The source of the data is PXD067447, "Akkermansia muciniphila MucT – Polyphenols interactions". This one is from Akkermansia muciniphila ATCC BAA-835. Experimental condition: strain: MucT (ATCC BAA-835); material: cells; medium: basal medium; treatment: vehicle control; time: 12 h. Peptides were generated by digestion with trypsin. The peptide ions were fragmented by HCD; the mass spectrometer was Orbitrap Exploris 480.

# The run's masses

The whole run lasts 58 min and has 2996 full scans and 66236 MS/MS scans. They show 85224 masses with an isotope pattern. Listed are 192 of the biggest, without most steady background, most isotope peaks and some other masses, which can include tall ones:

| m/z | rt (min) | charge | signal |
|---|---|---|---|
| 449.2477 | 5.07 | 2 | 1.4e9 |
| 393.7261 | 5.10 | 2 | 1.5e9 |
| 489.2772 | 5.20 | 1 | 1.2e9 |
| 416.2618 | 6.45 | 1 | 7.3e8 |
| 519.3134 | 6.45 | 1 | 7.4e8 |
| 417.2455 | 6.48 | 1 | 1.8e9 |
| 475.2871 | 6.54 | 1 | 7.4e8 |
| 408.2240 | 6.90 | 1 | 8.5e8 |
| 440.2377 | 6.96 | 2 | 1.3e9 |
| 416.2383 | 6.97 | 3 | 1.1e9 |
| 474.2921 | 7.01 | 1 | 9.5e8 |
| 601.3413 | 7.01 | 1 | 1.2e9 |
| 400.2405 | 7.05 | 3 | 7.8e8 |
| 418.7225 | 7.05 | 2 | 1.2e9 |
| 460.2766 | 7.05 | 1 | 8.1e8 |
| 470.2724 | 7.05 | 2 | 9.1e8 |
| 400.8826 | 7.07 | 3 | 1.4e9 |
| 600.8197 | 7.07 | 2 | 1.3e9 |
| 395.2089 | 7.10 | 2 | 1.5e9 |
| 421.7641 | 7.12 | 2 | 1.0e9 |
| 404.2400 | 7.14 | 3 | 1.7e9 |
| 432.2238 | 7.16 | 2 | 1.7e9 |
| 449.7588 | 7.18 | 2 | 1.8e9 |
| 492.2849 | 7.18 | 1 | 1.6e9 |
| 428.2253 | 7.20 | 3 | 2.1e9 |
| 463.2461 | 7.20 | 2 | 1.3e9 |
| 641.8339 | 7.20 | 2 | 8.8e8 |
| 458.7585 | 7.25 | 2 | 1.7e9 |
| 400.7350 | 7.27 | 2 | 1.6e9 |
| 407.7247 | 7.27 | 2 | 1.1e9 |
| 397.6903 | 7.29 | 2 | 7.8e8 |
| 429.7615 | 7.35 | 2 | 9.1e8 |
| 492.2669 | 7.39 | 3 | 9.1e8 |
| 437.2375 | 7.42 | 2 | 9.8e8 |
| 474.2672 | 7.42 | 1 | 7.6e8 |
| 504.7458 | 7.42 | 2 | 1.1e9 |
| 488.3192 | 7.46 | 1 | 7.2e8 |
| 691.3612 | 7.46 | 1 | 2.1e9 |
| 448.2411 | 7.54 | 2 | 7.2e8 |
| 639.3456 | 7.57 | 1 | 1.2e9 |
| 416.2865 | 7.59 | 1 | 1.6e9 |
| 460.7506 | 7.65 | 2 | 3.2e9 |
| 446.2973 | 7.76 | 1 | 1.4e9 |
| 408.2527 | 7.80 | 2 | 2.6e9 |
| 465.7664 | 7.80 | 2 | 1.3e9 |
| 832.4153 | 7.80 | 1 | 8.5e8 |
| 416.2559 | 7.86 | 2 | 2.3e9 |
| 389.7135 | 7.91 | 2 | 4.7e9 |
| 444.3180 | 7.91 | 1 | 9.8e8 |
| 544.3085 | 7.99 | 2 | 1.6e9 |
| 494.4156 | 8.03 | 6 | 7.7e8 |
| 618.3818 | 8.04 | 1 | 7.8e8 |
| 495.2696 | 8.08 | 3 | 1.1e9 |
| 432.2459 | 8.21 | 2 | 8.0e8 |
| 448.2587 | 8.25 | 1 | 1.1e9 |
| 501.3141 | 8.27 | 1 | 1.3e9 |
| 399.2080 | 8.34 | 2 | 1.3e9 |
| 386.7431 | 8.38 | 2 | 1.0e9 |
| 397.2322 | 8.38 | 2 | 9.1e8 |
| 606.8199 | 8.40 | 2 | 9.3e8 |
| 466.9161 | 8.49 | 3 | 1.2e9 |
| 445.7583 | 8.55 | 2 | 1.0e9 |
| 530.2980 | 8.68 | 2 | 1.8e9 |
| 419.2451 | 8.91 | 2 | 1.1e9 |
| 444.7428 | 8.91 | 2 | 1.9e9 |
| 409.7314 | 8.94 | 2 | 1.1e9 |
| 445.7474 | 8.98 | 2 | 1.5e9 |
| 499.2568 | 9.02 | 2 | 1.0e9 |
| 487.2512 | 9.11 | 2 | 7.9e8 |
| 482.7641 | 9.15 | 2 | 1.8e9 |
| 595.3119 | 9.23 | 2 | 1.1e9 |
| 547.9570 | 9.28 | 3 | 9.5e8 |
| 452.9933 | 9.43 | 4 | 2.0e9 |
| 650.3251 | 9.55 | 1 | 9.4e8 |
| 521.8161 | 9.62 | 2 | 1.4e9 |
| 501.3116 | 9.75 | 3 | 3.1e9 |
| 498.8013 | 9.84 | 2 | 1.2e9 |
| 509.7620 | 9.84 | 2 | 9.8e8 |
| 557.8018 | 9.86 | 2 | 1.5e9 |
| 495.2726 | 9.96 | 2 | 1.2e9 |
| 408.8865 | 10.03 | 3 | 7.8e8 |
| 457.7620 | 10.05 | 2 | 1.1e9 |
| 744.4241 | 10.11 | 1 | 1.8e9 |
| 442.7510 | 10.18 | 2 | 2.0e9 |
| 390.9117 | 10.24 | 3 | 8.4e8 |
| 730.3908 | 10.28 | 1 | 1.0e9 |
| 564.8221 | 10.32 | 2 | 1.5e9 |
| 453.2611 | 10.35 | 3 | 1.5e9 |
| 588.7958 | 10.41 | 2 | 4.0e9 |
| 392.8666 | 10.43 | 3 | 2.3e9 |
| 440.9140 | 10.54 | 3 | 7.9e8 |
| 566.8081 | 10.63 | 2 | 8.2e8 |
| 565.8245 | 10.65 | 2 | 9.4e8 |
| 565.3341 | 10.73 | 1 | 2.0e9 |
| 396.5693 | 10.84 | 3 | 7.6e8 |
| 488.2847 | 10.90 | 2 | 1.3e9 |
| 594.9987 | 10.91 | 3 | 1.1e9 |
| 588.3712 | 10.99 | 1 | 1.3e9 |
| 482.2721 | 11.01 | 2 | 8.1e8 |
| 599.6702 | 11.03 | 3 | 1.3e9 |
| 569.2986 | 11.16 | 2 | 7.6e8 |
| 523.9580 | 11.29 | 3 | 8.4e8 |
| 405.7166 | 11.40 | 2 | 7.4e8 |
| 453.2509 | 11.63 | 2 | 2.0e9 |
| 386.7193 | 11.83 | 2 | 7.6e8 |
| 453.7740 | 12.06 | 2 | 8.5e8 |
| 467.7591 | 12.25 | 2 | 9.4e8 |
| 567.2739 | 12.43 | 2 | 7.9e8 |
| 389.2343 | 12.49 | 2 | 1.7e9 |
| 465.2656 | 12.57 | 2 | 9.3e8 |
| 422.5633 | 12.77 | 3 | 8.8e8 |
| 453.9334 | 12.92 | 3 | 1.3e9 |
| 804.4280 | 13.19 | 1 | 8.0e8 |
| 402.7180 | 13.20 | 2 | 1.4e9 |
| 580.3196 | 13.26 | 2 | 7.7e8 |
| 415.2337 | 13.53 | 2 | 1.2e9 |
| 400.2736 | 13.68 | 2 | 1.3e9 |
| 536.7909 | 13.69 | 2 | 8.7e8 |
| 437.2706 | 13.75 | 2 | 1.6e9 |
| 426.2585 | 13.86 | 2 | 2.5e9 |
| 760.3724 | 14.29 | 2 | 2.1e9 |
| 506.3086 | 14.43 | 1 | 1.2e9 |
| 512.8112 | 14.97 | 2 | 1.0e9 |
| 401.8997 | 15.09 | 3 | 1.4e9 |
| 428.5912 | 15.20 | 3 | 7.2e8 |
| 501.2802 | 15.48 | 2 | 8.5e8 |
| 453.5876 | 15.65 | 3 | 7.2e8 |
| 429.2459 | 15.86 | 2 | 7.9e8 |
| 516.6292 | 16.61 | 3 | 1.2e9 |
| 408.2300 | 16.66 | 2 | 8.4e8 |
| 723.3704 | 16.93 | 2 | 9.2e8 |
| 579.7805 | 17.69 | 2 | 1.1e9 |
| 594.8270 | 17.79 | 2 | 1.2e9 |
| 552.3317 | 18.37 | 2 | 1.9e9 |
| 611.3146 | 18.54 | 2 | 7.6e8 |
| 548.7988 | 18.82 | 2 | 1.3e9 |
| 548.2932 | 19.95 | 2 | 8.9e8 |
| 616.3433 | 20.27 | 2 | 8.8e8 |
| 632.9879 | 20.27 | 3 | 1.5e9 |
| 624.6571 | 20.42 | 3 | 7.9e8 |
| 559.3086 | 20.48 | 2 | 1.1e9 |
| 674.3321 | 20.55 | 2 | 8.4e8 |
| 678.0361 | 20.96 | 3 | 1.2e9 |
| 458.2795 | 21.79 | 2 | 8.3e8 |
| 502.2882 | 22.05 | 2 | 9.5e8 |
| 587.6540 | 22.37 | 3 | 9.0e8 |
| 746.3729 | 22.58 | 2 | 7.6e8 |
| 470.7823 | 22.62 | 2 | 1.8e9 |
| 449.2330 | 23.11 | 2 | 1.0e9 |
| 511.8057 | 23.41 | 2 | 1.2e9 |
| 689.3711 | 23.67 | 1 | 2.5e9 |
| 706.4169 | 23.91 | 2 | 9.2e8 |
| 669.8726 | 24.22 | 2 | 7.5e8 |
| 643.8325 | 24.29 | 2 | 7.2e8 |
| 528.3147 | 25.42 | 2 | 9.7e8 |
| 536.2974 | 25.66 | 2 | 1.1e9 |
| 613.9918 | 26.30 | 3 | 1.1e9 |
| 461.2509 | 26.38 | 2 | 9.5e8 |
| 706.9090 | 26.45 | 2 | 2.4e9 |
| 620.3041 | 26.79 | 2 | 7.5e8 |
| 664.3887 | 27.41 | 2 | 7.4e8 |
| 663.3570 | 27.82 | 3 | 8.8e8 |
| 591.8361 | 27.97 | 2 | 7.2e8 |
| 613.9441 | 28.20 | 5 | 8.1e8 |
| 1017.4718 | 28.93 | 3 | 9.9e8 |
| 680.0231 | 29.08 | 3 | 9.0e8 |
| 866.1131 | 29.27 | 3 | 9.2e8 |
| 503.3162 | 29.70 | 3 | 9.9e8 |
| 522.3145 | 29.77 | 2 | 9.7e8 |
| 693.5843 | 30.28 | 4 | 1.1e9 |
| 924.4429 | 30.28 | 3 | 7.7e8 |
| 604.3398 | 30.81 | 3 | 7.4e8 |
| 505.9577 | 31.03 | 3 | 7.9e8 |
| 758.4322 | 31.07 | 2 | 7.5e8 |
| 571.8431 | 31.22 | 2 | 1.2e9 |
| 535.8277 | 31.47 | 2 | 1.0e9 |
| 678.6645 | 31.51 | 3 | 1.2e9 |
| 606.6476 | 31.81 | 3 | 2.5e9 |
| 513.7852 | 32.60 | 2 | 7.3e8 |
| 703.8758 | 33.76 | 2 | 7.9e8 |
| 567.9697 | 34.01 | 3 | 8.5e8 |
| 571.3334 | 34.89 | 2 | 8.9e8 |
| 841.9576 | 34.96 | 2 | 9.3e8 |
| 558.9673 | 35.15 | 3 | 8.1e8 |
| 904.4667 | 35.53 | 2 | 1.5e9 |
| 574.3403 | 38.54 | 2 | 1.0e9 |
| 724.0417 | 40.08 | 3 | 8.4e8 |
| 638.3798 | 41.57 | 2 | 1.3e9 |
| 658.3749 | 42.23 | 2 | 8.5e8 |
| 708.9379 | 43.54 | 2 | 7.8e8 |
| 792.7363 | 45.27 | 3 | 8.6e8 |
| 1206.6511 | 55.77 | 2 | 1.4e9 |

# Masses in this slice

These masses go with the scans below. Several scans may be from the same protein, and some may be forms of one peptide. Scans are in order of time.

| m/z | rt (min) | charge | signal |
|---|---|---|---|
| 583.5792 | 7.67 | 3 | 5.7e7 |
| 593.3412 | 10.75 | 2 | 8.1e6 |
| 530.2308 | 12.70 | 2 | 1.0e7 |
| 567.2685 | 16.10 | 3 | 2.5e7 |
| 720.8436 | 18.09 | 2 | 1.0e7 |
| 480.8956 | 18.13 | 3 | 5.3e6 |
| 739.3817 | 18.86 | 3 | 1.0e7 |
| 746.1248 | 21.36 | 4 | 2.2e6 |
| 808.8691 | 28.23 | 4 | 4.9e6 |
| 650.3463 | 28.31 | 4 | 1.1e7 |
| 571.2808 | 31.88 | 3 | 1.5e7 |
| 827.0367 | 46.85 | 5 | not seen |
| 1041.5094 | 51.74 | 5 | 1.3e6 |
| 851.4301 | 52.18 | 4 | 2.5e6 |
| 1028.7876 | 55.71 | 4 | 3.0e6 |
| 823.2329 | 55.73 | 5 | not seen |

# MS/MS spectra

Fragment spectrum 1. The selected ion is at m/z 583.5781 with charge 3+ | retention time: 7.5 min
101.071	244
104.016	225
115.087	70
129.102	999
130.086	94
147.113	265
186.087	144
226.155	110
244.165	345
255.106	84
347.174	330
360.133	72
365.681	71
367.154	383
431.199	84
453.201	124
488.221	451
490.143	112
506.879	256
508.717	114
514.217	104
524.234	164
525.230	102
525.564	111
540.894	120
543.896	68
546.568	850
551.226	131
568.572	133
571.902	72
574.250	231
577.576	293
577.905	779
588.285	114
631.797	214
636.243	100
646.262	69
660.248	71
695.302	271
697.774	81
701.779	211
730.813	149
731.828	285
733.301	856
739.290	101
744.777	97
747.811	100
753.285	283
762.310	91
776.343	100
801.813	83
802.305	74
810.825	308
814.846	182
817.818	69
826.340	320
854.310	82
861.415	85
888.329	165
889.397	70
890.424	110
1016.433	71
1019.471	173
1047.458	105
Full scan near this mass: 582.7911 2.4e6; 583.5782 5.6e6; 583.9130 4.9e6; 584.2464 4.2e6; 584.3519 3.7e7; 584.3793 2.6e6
Likeliest peptide: no confident match

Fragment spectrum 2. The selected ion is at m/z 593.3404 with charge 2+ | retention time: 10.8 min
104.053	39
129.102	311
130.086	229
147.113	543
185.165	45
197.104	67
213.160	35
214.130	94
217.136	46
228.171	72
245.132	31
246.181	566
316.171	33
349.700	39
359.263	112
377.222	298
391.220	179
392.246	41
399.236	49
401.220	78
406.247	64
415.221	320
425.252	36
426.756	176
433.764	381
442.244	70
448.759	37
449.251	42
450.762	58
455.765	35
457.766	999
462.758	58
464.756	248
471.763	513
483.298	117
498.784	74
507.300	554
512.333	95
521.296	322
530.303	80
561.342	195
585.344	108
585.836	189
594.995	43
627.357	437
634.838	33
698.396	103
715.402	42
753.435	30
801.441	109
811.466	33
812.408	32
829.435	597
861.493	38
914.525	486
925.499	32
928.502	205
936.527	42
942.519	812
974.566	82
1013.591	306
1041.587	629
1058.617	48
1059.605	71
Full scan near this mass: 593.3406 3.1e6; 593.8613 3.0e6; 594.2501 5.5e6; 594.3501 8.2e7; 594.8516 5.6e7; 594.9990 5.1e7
Likeliest peptide: no peptide assigned

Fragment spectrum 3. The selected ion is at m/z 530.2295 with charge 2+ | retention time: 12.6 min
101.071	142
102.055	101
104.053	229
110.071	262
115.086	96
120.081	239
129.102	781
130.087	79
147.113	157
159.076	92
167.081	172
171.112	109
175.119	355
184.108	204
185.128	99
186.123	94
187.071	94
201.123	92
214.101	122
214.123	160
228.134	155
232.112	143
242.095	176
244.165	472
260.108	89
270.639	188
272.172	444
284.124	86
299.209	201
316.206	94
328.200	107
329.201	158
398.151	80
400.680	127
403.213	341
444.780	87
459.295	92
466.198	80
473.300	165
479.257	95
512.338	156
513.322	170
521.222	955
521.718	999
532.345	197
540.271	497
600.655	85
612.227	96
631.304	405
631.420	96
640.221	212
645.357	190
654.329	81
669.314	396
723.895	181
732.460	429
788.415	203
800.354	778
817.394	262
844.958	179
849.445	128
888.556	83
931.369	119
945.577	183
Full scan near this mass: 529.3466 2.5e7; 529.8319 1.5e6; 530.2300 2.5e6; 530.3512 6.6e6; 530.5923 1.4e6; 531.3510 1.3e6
Likeliest peptide: QMMEHMPR
Confidence in the match: 0.99
Protein: Type I phosphodiesterase/nucleotide pyrophosphatase (Amuc_0396, B2UNC3)
Ions assigned: 521.718 p-NH3 2+ | 521.222 p-H2O 2+ | 800.354 y6 | 540.271 y4 | 272.172 y2 | 669.314 y5 | 175.119 y1 | 403.213 y3 | 110.071 H immonium | 104.053 M immonium | 640.221 b5-NH3 | 270.639 y4 2+ | 242.095 b2-H2O | 232.112 a2 | 101.071 a1 | 400.680 y6 2+ | 102.055 E immonium | 260.108 b2 | 398.151 int MEH | 466.198 y7 2+

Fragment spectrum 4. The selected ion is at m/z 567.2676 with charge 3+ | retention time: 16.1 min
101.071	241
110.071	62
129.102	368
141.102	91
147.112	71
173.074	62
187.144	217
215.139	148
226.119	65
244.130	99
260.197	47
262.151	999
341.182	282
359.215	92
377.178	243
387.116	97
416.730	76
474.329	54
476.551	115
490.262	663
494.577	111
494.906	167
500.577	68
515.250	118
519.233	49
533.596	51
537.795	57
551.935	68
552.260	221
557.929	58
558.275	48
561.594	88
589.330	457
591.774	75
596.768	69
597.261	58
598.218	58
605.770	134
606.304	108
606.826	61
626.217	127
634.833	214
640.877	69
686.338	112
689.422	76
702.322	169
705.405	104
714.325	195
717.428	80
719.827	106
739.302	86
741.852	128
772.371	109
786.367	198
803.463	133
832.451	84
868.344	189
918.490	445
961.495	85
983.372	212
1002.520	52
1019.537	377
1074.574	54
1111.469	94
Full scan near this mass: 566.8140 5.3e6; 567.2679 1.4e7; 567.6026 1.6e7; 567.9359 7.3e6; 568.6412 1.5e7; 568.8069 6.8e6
Likeliest peptide: no reliable match

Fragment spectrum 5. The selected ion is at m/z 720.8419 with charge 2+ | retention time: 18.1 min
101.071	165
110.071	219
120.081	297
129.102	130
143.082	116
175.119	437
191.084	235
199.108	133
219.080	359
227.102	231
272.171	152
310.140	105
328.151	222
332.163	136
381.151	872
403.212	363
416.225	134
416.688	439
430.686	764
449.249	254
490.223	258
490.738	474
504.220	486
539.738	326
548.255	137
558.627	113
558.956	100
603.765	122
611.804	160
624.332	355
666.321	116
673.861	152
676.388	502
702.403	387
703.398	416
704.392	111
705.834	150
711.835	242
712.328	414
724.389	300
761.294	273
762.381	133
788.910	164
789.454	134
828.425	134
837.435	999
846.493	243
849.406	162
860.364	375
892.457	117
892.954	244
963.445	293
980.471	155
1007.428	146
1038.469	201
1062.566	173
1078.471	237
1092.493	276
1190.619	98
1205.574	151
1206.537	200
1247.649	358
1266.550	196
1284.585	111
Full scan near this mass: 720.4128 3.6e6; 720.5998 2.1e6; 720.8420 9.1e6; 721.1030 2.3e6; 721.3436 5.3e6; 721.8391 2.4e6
Likeliest peptide: AM(ox)LENSGYRPMR
Confidence in the match: 0.55
Alternatives: SMLENSGYRPMR (prob. 0.10); anything else (prob. 0.35)
More than one peptide fits the precursor and some of the fragments.
Ions assigned, assuming the first: 490.738 y8 2+ | 175.119 y1 | 712.328 p-NH3 2+ | 403.212 y3 | 219.080 b2 | 963.445 y8-NH3 | 1092.493 y9-NH3 | 711.835 p-H2O 2+ | 191.084 a2 | 1038.469 b9 | 1266.550 b11 | 849.406 y7-NH3 | 611.804 y10 2+ | 980.471 y8 | 1205.574 y10-NH3 | 332.163 b3 | 762.381 y6-NH3

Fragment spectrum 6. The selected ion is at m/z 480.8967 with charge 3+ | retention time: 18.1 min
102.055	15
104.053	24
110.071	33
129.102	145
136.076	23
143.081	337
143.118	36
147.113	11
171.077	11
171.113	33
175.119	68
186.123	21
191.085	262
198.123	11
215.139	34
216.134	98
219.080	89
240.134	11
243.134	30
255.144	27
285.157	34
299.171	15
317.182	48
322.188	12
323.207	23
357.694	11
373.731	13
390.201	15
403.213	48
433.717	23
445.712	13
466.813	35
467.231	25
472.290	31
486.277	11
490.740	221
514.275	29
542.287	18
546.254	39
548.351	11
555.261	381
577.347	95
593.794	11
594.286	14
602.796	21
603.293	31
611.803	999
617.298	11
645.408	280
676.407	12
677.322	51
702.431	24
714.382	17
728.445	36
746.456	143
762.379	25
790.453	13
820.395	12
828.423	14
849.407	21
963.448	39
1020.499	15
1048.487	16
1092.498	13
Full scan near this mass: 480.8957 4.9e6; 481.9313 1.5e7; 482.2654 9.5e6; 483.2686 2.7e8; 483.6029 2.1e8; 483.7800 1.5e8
Likeliest peptide: SMLENSGYRPMR
Confidence in the match: 0.98
Protein: NlpC/P60 domain-containing protein (Amuc_2135, B2UPR6)
Ions assigned: 611.803 y10 2+ | 555.261 y9 2+ | 191.085 a2 | 490.740 y8 2+ | 219.080 b2 | 175.119 y1 | 677.322 y11 2+ | 403.213 y3 | 963.448 y8-NH3 | 546.254 y9-H2O 2+ | 215.139 int LE-CO | 603.293 y10-NH3 2+ | 243.134 int LE | 104.053 M immonium | 136.076 Y immonium | 433.717 y7 2+ | 602.796 y10-H2O 2+ | 849.407 y7-NH3 | 542.287 y4-NH3 | 102.055 E immonium | 390.201 y6 2+ | 1092.498 y9-NH3
Probable co-eluting peptide: SKTPIIFR, charge 2, m/z 481.30; its peaks: 216.134 b2 | 317.182 b3 | 322.188 y2 | 548.351 y4 | 645.408 y5 | 746.456 y6

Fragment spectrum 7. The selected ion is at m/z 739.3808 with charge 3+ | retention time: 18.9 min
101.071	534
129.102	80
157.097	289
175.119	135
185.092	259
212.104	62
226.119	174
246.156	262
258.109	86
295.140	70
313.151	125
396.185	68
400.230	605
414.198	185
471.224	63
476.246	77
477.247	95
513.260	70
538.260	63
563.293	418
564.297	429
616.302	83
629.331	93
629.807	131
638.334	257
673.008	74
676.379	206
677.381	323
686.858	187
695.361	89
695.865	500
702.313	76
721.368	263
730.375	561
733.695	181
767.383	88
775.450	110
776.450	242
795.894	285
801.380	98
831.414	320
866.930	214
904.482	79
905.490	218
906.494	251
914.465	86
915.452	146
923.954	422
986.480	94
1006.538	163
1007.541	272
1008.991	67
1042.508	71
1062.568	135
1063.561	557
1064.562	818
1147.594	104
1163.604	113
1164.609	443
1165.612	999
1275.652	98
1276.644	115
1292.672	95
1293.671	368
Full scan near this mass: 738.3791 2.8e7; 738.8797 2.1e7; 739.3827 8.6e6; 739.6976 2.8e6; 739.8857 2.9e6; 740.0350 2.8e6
Likeliest peptide: unknown
A peptide near this m/z would explain some peaks: SPQTGTEVIYPQR, charge 2, m/z 738.38; its peaks: 175.119 y1 | 185.092 b2 | 313.151 b3 | 400.230 y3 | 414.198 b4 | 563.293 y4 | 676.379 y5 | 775.450 y6 | 1163.604 y10

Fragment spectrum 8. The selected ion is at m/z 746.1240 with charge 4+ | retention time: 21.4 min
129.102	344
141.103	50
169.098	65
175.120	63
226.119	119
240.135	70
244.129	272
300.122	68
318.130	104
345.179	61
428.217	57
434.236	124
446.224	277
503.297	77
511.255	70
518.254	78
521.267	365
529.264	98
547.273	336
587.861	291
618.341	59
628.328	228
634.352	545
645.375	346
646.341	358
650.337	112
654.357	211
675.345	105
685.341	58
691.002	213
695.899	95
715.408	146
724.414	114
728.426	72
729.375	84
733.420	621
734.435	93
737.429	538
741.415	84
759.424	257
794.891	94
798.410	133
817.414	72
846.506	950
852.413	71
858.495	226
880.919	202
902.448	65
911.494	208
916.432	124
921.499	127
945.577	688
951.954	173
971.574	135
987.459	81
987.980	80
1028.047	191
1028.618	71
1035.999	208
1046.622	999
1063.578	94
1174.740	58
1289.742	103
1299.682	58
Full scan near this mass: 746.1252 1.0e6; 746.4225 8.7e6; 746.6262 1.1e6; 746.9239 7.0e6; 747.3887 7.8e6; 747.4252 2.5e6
Likeliest peptide: LKADAANGGLPAAAGDMGTPEKQAAGDAAVSR
Confidence in the match: 0.90
Protein: NlpC/P60 domain-containing protein (Amuc_2135, B2UPR6)
Ions assigned: 691.002 y22 3+ | 1035.999 y22 2+ | 911.494 b10 | 880.919 y18 2+ | 951.954 y20 2+ | 798.410 b9 | 916.432 y19 2+ | 650.337 y13 2+ | 675.345 y7 | 794.891 y16 2+ | 729.375 y15 2+ | 987.459 y21 2+ | 503.297 y5 | 817.414 y9 | 852.413 y17 2+ | 175.120 y1 | 1299.682 y13
Probable co-eluting peptide: TTDKTVLVLSSATR, charge 2, m/z 746.42; its peaks: 318.130 b3 | 434.236 y4 | 446.224 b4 | 521.267 y5 | 547.273 b5 | 634.352 y6 | 646.341 b6 | 733.420 y7 | 759.424 b7 | 846.506 y8 | 858.495 b8 | 945.577 y9 | 971.574 b9 | 1046.622 y10 | 1289.742 y12

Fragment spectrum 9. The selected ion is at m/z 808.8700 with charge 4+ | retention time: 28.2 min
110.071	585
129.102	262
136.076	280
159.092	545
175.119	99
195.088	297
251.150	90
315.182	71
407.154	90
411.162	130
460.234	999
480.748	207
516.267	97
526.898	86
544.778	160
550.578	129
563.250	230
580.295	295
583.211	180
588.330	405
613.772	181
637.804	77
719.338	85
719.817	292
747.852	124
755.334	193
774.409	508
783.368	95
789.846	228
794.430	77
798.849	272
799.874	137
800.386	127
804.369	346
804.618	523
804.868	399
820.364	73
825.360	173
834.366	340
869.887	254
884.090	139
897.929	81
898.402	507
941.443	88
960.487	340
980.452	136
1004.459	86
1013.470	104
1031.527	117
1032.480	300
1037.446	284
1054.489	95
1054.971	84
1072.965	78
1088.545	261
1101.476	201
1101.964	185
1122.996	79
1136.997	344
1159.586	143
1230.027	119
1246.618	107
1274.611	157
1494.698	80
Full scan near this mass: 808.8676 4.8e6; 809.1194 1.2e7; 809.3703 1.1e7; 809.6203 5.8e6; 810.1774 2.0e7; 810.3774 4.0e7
Likeliest peptide: HGTDGDGIRTDTPDASAAGYDAGAWWKPGMR
Confidence in the match: 0.99
Protein: NlpC/P60 domain-containing protein (Amuc_2135, B2UPR6)
Ions assigned: 460.234 y4 | 110.071 H immonium | 159.092 W immonium | 804.618 p-NH3 4+ | 774.409 y6 | 898.402 b19 2+ | 588.330 y5 | 804.868 p-NH3 4+ isotope | 804.369 p-H2O 4+ | 1136.997 b24 2+ | 834.366 b17 2+ | 960.487 y7 | 1032.480 y30 3+ | 195.088 b2 | 580.295 y10 2+ | 719.817 b14 2+ | 1037.446 b21 2+ | 136.076 Y immonium | 798.849 b16 2+ | 1088.545 y9 | 869.887 b18 2+ | 563.250 b11 2+ | 789.846 b16-H2O 2+ | 480.748 y7 2+ | 1101.476 b23 2+ | 755.334 b15 2+ | 613.772 b12 2+ | 583.211 b6 | 825.360 b17-H2O 2+ | 544.778 y9 2+ | 1274.611 y11 | 1159.586 y10 | 884.090 y25 3+ | 411.162 b4 | 747.852 y13 2+ | 1230.027 b25 2+ | 1031.527 y8 | 1013.470 y29 3+ | 175.119 y1 | 516.267 y8 2+ | 783.368 y14 2+ | 1054.489 y20 2+ | 407.154 int AGYD | 941.443 y27 3+ | 719.338 y12 2+ | 897.929 y17 2+ | 1494.698 y13 | 1072.965 b22 2+ | 637.804 y11 2+ | 820.364 b25 3+ | 315.182 int WK

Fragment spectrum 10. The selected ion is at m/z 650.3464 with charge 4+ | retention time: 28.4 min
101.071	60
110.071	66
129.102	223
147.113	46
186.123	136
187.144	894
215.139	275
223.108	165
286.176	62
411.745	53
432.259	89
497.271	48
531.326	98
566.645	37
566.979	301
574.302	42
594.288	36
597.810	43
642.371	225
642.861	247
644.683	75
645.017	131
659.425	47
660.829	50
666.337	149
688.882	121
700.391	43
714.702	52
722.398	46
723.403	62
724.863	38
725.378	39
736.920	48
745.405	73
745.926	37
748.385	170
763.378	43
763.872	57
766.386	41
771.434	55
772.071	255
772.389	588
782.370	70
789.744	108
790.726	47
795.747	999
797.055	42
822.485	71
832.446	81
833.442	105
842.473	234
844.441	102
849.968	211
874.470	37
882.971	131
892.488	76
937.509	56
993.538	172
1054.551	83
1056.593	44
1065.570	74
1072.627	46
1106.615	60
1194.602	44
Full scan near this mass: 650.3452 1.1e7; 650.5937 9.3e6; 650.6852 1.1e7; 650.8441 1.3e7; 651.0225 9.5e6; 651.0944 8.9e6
Likeliest peptide: no confident match

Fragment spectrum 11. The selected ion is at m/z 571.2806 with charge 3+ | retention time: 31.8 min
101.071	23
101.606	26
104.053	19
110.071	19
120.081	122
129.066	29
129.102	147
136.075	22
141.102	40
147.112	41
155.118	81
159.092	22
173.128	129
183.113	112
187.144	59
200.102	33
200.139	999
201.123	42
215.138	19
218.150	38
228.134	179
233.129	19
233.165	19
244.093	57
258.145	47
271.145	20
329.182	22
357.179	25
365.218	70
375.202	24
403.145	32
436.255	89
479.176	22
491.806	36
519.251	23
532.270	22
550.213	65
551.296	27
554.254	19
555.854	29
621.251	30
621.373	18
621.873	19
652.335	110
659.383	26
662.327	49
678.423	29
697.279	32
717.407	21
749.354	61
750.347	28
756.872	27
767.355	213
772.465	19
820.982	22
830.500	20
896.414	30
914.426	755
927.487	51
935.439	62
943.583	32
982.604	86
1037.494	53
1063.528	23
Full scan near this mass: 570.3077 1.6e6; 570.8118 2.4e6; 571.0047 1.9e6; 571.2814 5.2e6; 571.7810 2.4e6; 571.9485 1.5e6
Likeliest peptide: SIGMPYKWGGFDTPR
Confidence in the match: 0.90
Protein: NlpC/P60 domain-containing protein (Amuc_2135, B2UPR6)
Ions assigned: 173.128 a2 | 120.081 F immonium | 183.113 b2-H2O | 935.439 y8 | 749.354 y7 | 662.327 y11 2+ | 258.145 b3 | 201.123 b2 | 1063.528 y9 | 159.092 W immonium | 136.075 Y immonium | 532.270 y9 2+ | 104.053 M immonium
Probable co-eluting peptide: AGDLLMKPLLENLRK, charge 3, m/z 571.00; its peaks: 129.066 b2 | 147.112 y1 | 244.093 b3 | 357.179 b4 | 659.383 y5 | 772.465 y6 | 982.604 y8

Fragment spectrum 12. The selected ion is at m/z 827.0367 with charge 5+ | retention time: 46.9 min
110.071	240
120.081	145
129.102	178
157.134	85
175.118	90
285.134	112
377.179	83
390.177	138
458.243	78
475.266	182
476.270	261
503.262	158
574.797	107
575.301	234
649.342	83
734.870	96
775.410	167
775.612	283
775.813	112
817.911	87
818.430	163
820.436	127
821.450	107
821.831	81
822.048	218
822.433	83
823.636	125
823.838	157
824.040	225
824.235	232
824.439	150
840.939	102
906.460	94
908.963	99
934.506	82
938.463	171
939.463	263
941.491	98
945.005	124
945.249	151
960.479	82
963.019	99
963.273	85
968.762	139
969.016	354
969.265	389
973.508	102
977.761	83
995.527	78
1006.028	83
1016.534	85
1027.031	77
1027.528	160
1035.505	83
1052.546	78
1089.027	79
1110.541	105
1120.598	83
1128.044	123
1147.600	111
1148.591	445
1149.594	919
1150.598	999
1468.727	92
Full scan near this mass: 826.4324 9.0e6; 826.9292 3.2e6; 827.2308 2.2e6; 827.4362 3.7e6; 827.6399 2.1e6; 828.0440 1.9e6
Likeliest peptide: unidentified

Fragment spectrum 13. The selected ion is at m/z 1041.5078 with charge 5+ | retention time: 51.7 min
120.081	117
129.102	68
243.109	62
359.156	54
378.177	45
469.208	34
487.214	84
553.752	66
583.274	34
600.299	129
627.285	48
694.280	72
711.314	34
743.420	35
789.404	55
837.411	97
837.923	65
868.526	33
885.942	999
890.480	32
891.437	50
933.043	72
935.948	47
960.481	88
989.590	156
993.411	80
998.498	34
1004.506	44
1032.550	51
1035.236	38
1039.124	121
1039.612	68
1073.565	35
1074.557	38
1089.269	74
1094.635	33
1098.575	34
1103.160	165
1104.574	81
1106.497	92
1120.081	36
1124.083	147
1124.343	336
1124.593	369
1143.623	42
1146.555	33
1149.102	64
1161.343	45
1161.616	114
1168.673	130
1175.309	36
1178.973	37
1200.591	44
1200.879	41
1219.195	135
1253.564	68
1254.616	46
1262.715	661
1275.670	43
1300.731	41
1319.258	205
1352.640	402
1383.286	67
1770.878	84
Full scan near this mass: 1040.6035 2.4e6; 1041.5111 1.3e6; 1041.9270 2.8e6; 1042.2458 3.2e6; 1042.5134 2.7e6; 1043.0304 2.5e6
Likeliest peptide: no peptide assigned

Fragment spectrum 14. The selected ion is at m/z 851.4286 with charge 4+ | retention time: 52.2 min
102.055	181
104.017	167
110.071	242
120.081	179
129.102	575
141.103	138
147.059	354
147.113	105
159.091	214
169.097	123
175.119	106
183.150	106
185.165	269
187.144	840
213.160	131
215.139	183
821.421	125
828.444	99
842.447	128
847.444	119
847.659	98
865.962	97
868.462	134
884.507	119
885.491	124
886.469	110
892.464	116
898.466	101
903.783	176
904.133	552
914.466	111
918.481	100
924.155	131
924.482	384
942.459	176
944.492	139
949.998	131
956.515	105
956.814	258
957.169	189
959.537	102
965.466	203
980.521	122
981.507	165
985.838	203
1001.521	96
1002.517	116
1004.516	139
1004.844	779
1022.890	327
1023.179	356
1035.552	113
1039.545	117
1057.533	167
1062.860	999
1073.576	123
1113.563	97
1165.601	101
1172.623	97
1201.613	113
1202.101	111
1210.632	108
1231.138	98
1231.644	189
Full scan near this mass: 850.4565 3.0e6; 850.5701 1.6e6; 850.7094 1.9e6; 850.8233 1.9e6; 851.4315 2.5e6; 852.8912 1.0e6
Likeliest peptide: unidentified

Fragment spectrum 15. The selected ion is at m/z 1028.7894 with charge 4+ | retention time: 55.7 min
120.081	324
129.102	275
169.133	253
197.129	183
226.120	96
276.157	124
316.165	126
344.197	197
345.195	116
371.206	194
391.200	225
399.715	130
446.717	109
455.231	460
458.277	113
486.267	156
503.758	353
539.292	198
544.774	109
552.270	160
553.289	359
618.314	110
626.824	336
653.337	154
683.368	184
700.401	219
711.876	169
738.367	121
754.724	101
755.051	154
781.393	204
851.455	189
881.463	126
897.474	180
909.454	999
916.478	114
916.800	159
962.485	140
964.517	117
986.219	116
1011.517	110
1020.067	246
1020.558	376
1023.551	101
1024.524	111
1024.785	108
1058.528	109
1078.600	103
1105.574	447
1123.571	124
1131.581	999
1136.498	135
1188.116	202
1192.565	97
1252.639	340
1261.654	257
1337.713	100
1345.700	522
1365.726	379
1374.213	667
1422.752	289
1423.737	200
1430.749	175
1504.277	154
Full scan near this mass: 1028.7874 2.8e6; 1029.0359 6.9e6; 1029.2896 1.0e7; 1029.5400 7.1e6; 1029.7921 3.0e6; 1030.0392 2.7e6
Likeliest peptide: DRVPANQQPVFIGPAFLPEIHAAEDVHQAILSVFEKE
Confidence in the match: 0.99
Protein: Type I phosphodiesterase/nucleotide pyrophosphatase (Amuc_0396, B2UNC3)
Ions assigned: 909.454 b8 | 1131.581 y20 2+ | 1374.213 y25 2+ | 1345.700 y24 2+ | 455.231 b8 2+ | 1105.574 b10 | 1365.726 b12 | 553.289 b10 2+ | 503.758 b9 2+ | 1252.639 b11 | 626.824 b11 2+ | 120.081 F immonium | 1422.752 b13 | 1261.654 y22 2+ | 169.133 int VP-CO | 391.200 b7 2+ | 781.393 b7 | 1188.116 y21 2+ | 539.292 b5 | 344.197 int PVF | 371.206 b3 | 851.455 y7 | 683.368 b12 2+ | 197.129 int VP | 897.474 y24 3+ | 1430.749 y26 2+ | 711.876 b13 2+ | 552.270 y4 | 1504.277 y27 2+ | 653.337 b6 | 755.051 y20 3+ isotope | 881.463 a8 | 316.165 int PAF | 276.157 y2 | 738.367 y6 | 964.517 y8 | 916.478 y25 3+ | 1024.524 p-NH3 4+ | 618.314 b11-NH3 2+ | 544.774 b10-NH3 2+ | 446.717 b8-NH3 2+ | 754.724 y20 3+ | 226.120 b4-NH3 2+

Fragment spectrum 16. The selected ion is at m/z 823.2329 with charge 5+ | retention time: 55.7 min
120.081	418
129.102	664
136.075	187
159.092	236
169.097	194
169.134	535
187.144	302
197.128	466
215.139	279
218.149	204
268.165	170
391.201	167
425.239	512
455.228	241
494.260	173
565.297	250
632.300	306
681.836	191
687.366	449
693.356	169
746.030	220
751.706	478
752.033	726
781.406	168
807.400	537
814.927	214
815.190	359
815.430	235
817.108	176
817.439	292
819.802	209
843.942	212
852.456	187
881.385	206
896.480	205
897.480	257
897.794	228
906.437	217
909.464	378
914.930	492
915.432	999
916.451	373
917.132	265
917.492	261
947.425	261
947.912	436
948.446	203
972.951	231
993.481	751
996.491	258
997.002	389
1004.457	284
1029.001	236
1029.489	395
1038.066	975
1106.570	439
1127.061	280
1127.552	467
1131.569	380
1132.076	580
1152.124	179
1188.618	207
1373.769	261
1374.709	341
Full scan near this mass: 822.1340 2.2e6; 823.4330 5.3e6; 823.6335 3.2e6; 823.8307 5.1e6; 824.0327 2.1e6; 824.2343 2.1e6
Same neutral mass as scan 15, in a different charge state and at about the same time. The peaks in common include scan 15's b7, b7 2+, b8, b8 2+, y20 2+ and y24 3+.
Likeliest peptide: DRVPANQQPVFIGPAFLPEIHAAEDVHQAILSVFEKE
Confidence in the match: 0.60
Alternatives: anything else (prob. 0.40)
Protein: Type I phosphodiesterase/nucleotide pyrophosphatase (Amuc_0396, B2UNC3), if the peptide is right
Ions assigned: 1132.076 y20 2+ isotope | 120.081 F immonium | 1131.569 y20 2+ | 909.464 b8 | 917.492 b17-NH3 2+ | 897.480 y24 3+ | 455.228 b8 2+ | 781.406 b7 | 391.201 b7 2+

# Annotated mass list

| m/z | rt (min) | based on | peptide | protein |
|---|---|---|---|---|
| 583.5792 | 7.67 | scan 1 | unassigned | - |
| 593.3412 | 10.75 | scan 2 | unassigned | - |
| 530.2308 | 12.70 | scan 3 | QMMEHMPR | Type I phosphodiesterase/nucleotide pyrophosphatase (B2UNC3) |
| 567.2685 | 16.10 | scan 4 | unassigned | - |
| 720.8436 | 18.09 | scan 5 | AM(ox)LENSGYRPMR (uncertain) | - |
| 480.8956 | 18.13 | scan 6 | SMLENSGYRPMR | NlpC/P60 domain-containing protein (B2UPR6) |
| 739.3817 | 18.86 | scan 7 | unassigned | - |
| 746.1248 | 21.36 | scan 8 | LKADAANGGLPAAAGDMGTPEKQAAGDAAVSR | NlpC/P60 domain-containing protein (B2UPR6) |
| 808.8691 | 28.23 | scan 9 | HGTDGDGIRTDTPDASAAGYDAGAWWKPGMR | NlpC/P60 domain-containing protein (B2UPR6) |
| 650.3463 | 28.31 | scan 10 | unassigned | - |
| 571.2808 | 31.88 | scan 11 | SIGMPYKWGGFDTPR | NlpC/P60 domain-containing protein (B2UPR6) |
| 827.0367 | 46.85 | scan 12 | unassigned | - |
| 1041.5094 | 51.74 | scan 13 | unassigned | - |
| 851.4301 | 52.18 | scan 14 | unassigned | - |
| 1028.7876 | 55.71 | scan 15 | DRVPANQQPVFIGPAFLPEIHAAEDVHQAILSVFEKE | Type I phosphodiesterase/nucleotide pyrophosphatase (B2UNC3) |
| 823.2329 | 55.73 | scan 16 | DRVPANQQPVFIGPAFLPEIHAAEDVHQAILSVFEKE (uncertain) | Type I phosphodiesterase/nucleotide pyrophosphatase (B2UNC3), if the peptide is right |

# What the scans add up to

- Scans 3 and 15: 2 peptides of Type I phosphodiesterase/nucleotide pyrophosphatase (Amuc_0396, B2UNC3). These scans cover residues 31-38 and 435-471 of its 471 residues. Scan 16 may belong here too.
- Scans 6, 8, 9 and 11: 4 peptides of NlpC/P60 domain-containing protein (Amuc_2135, B2UPR6). These scans cover residues 57-102, 108-139 and 226-237 of its 243 residues.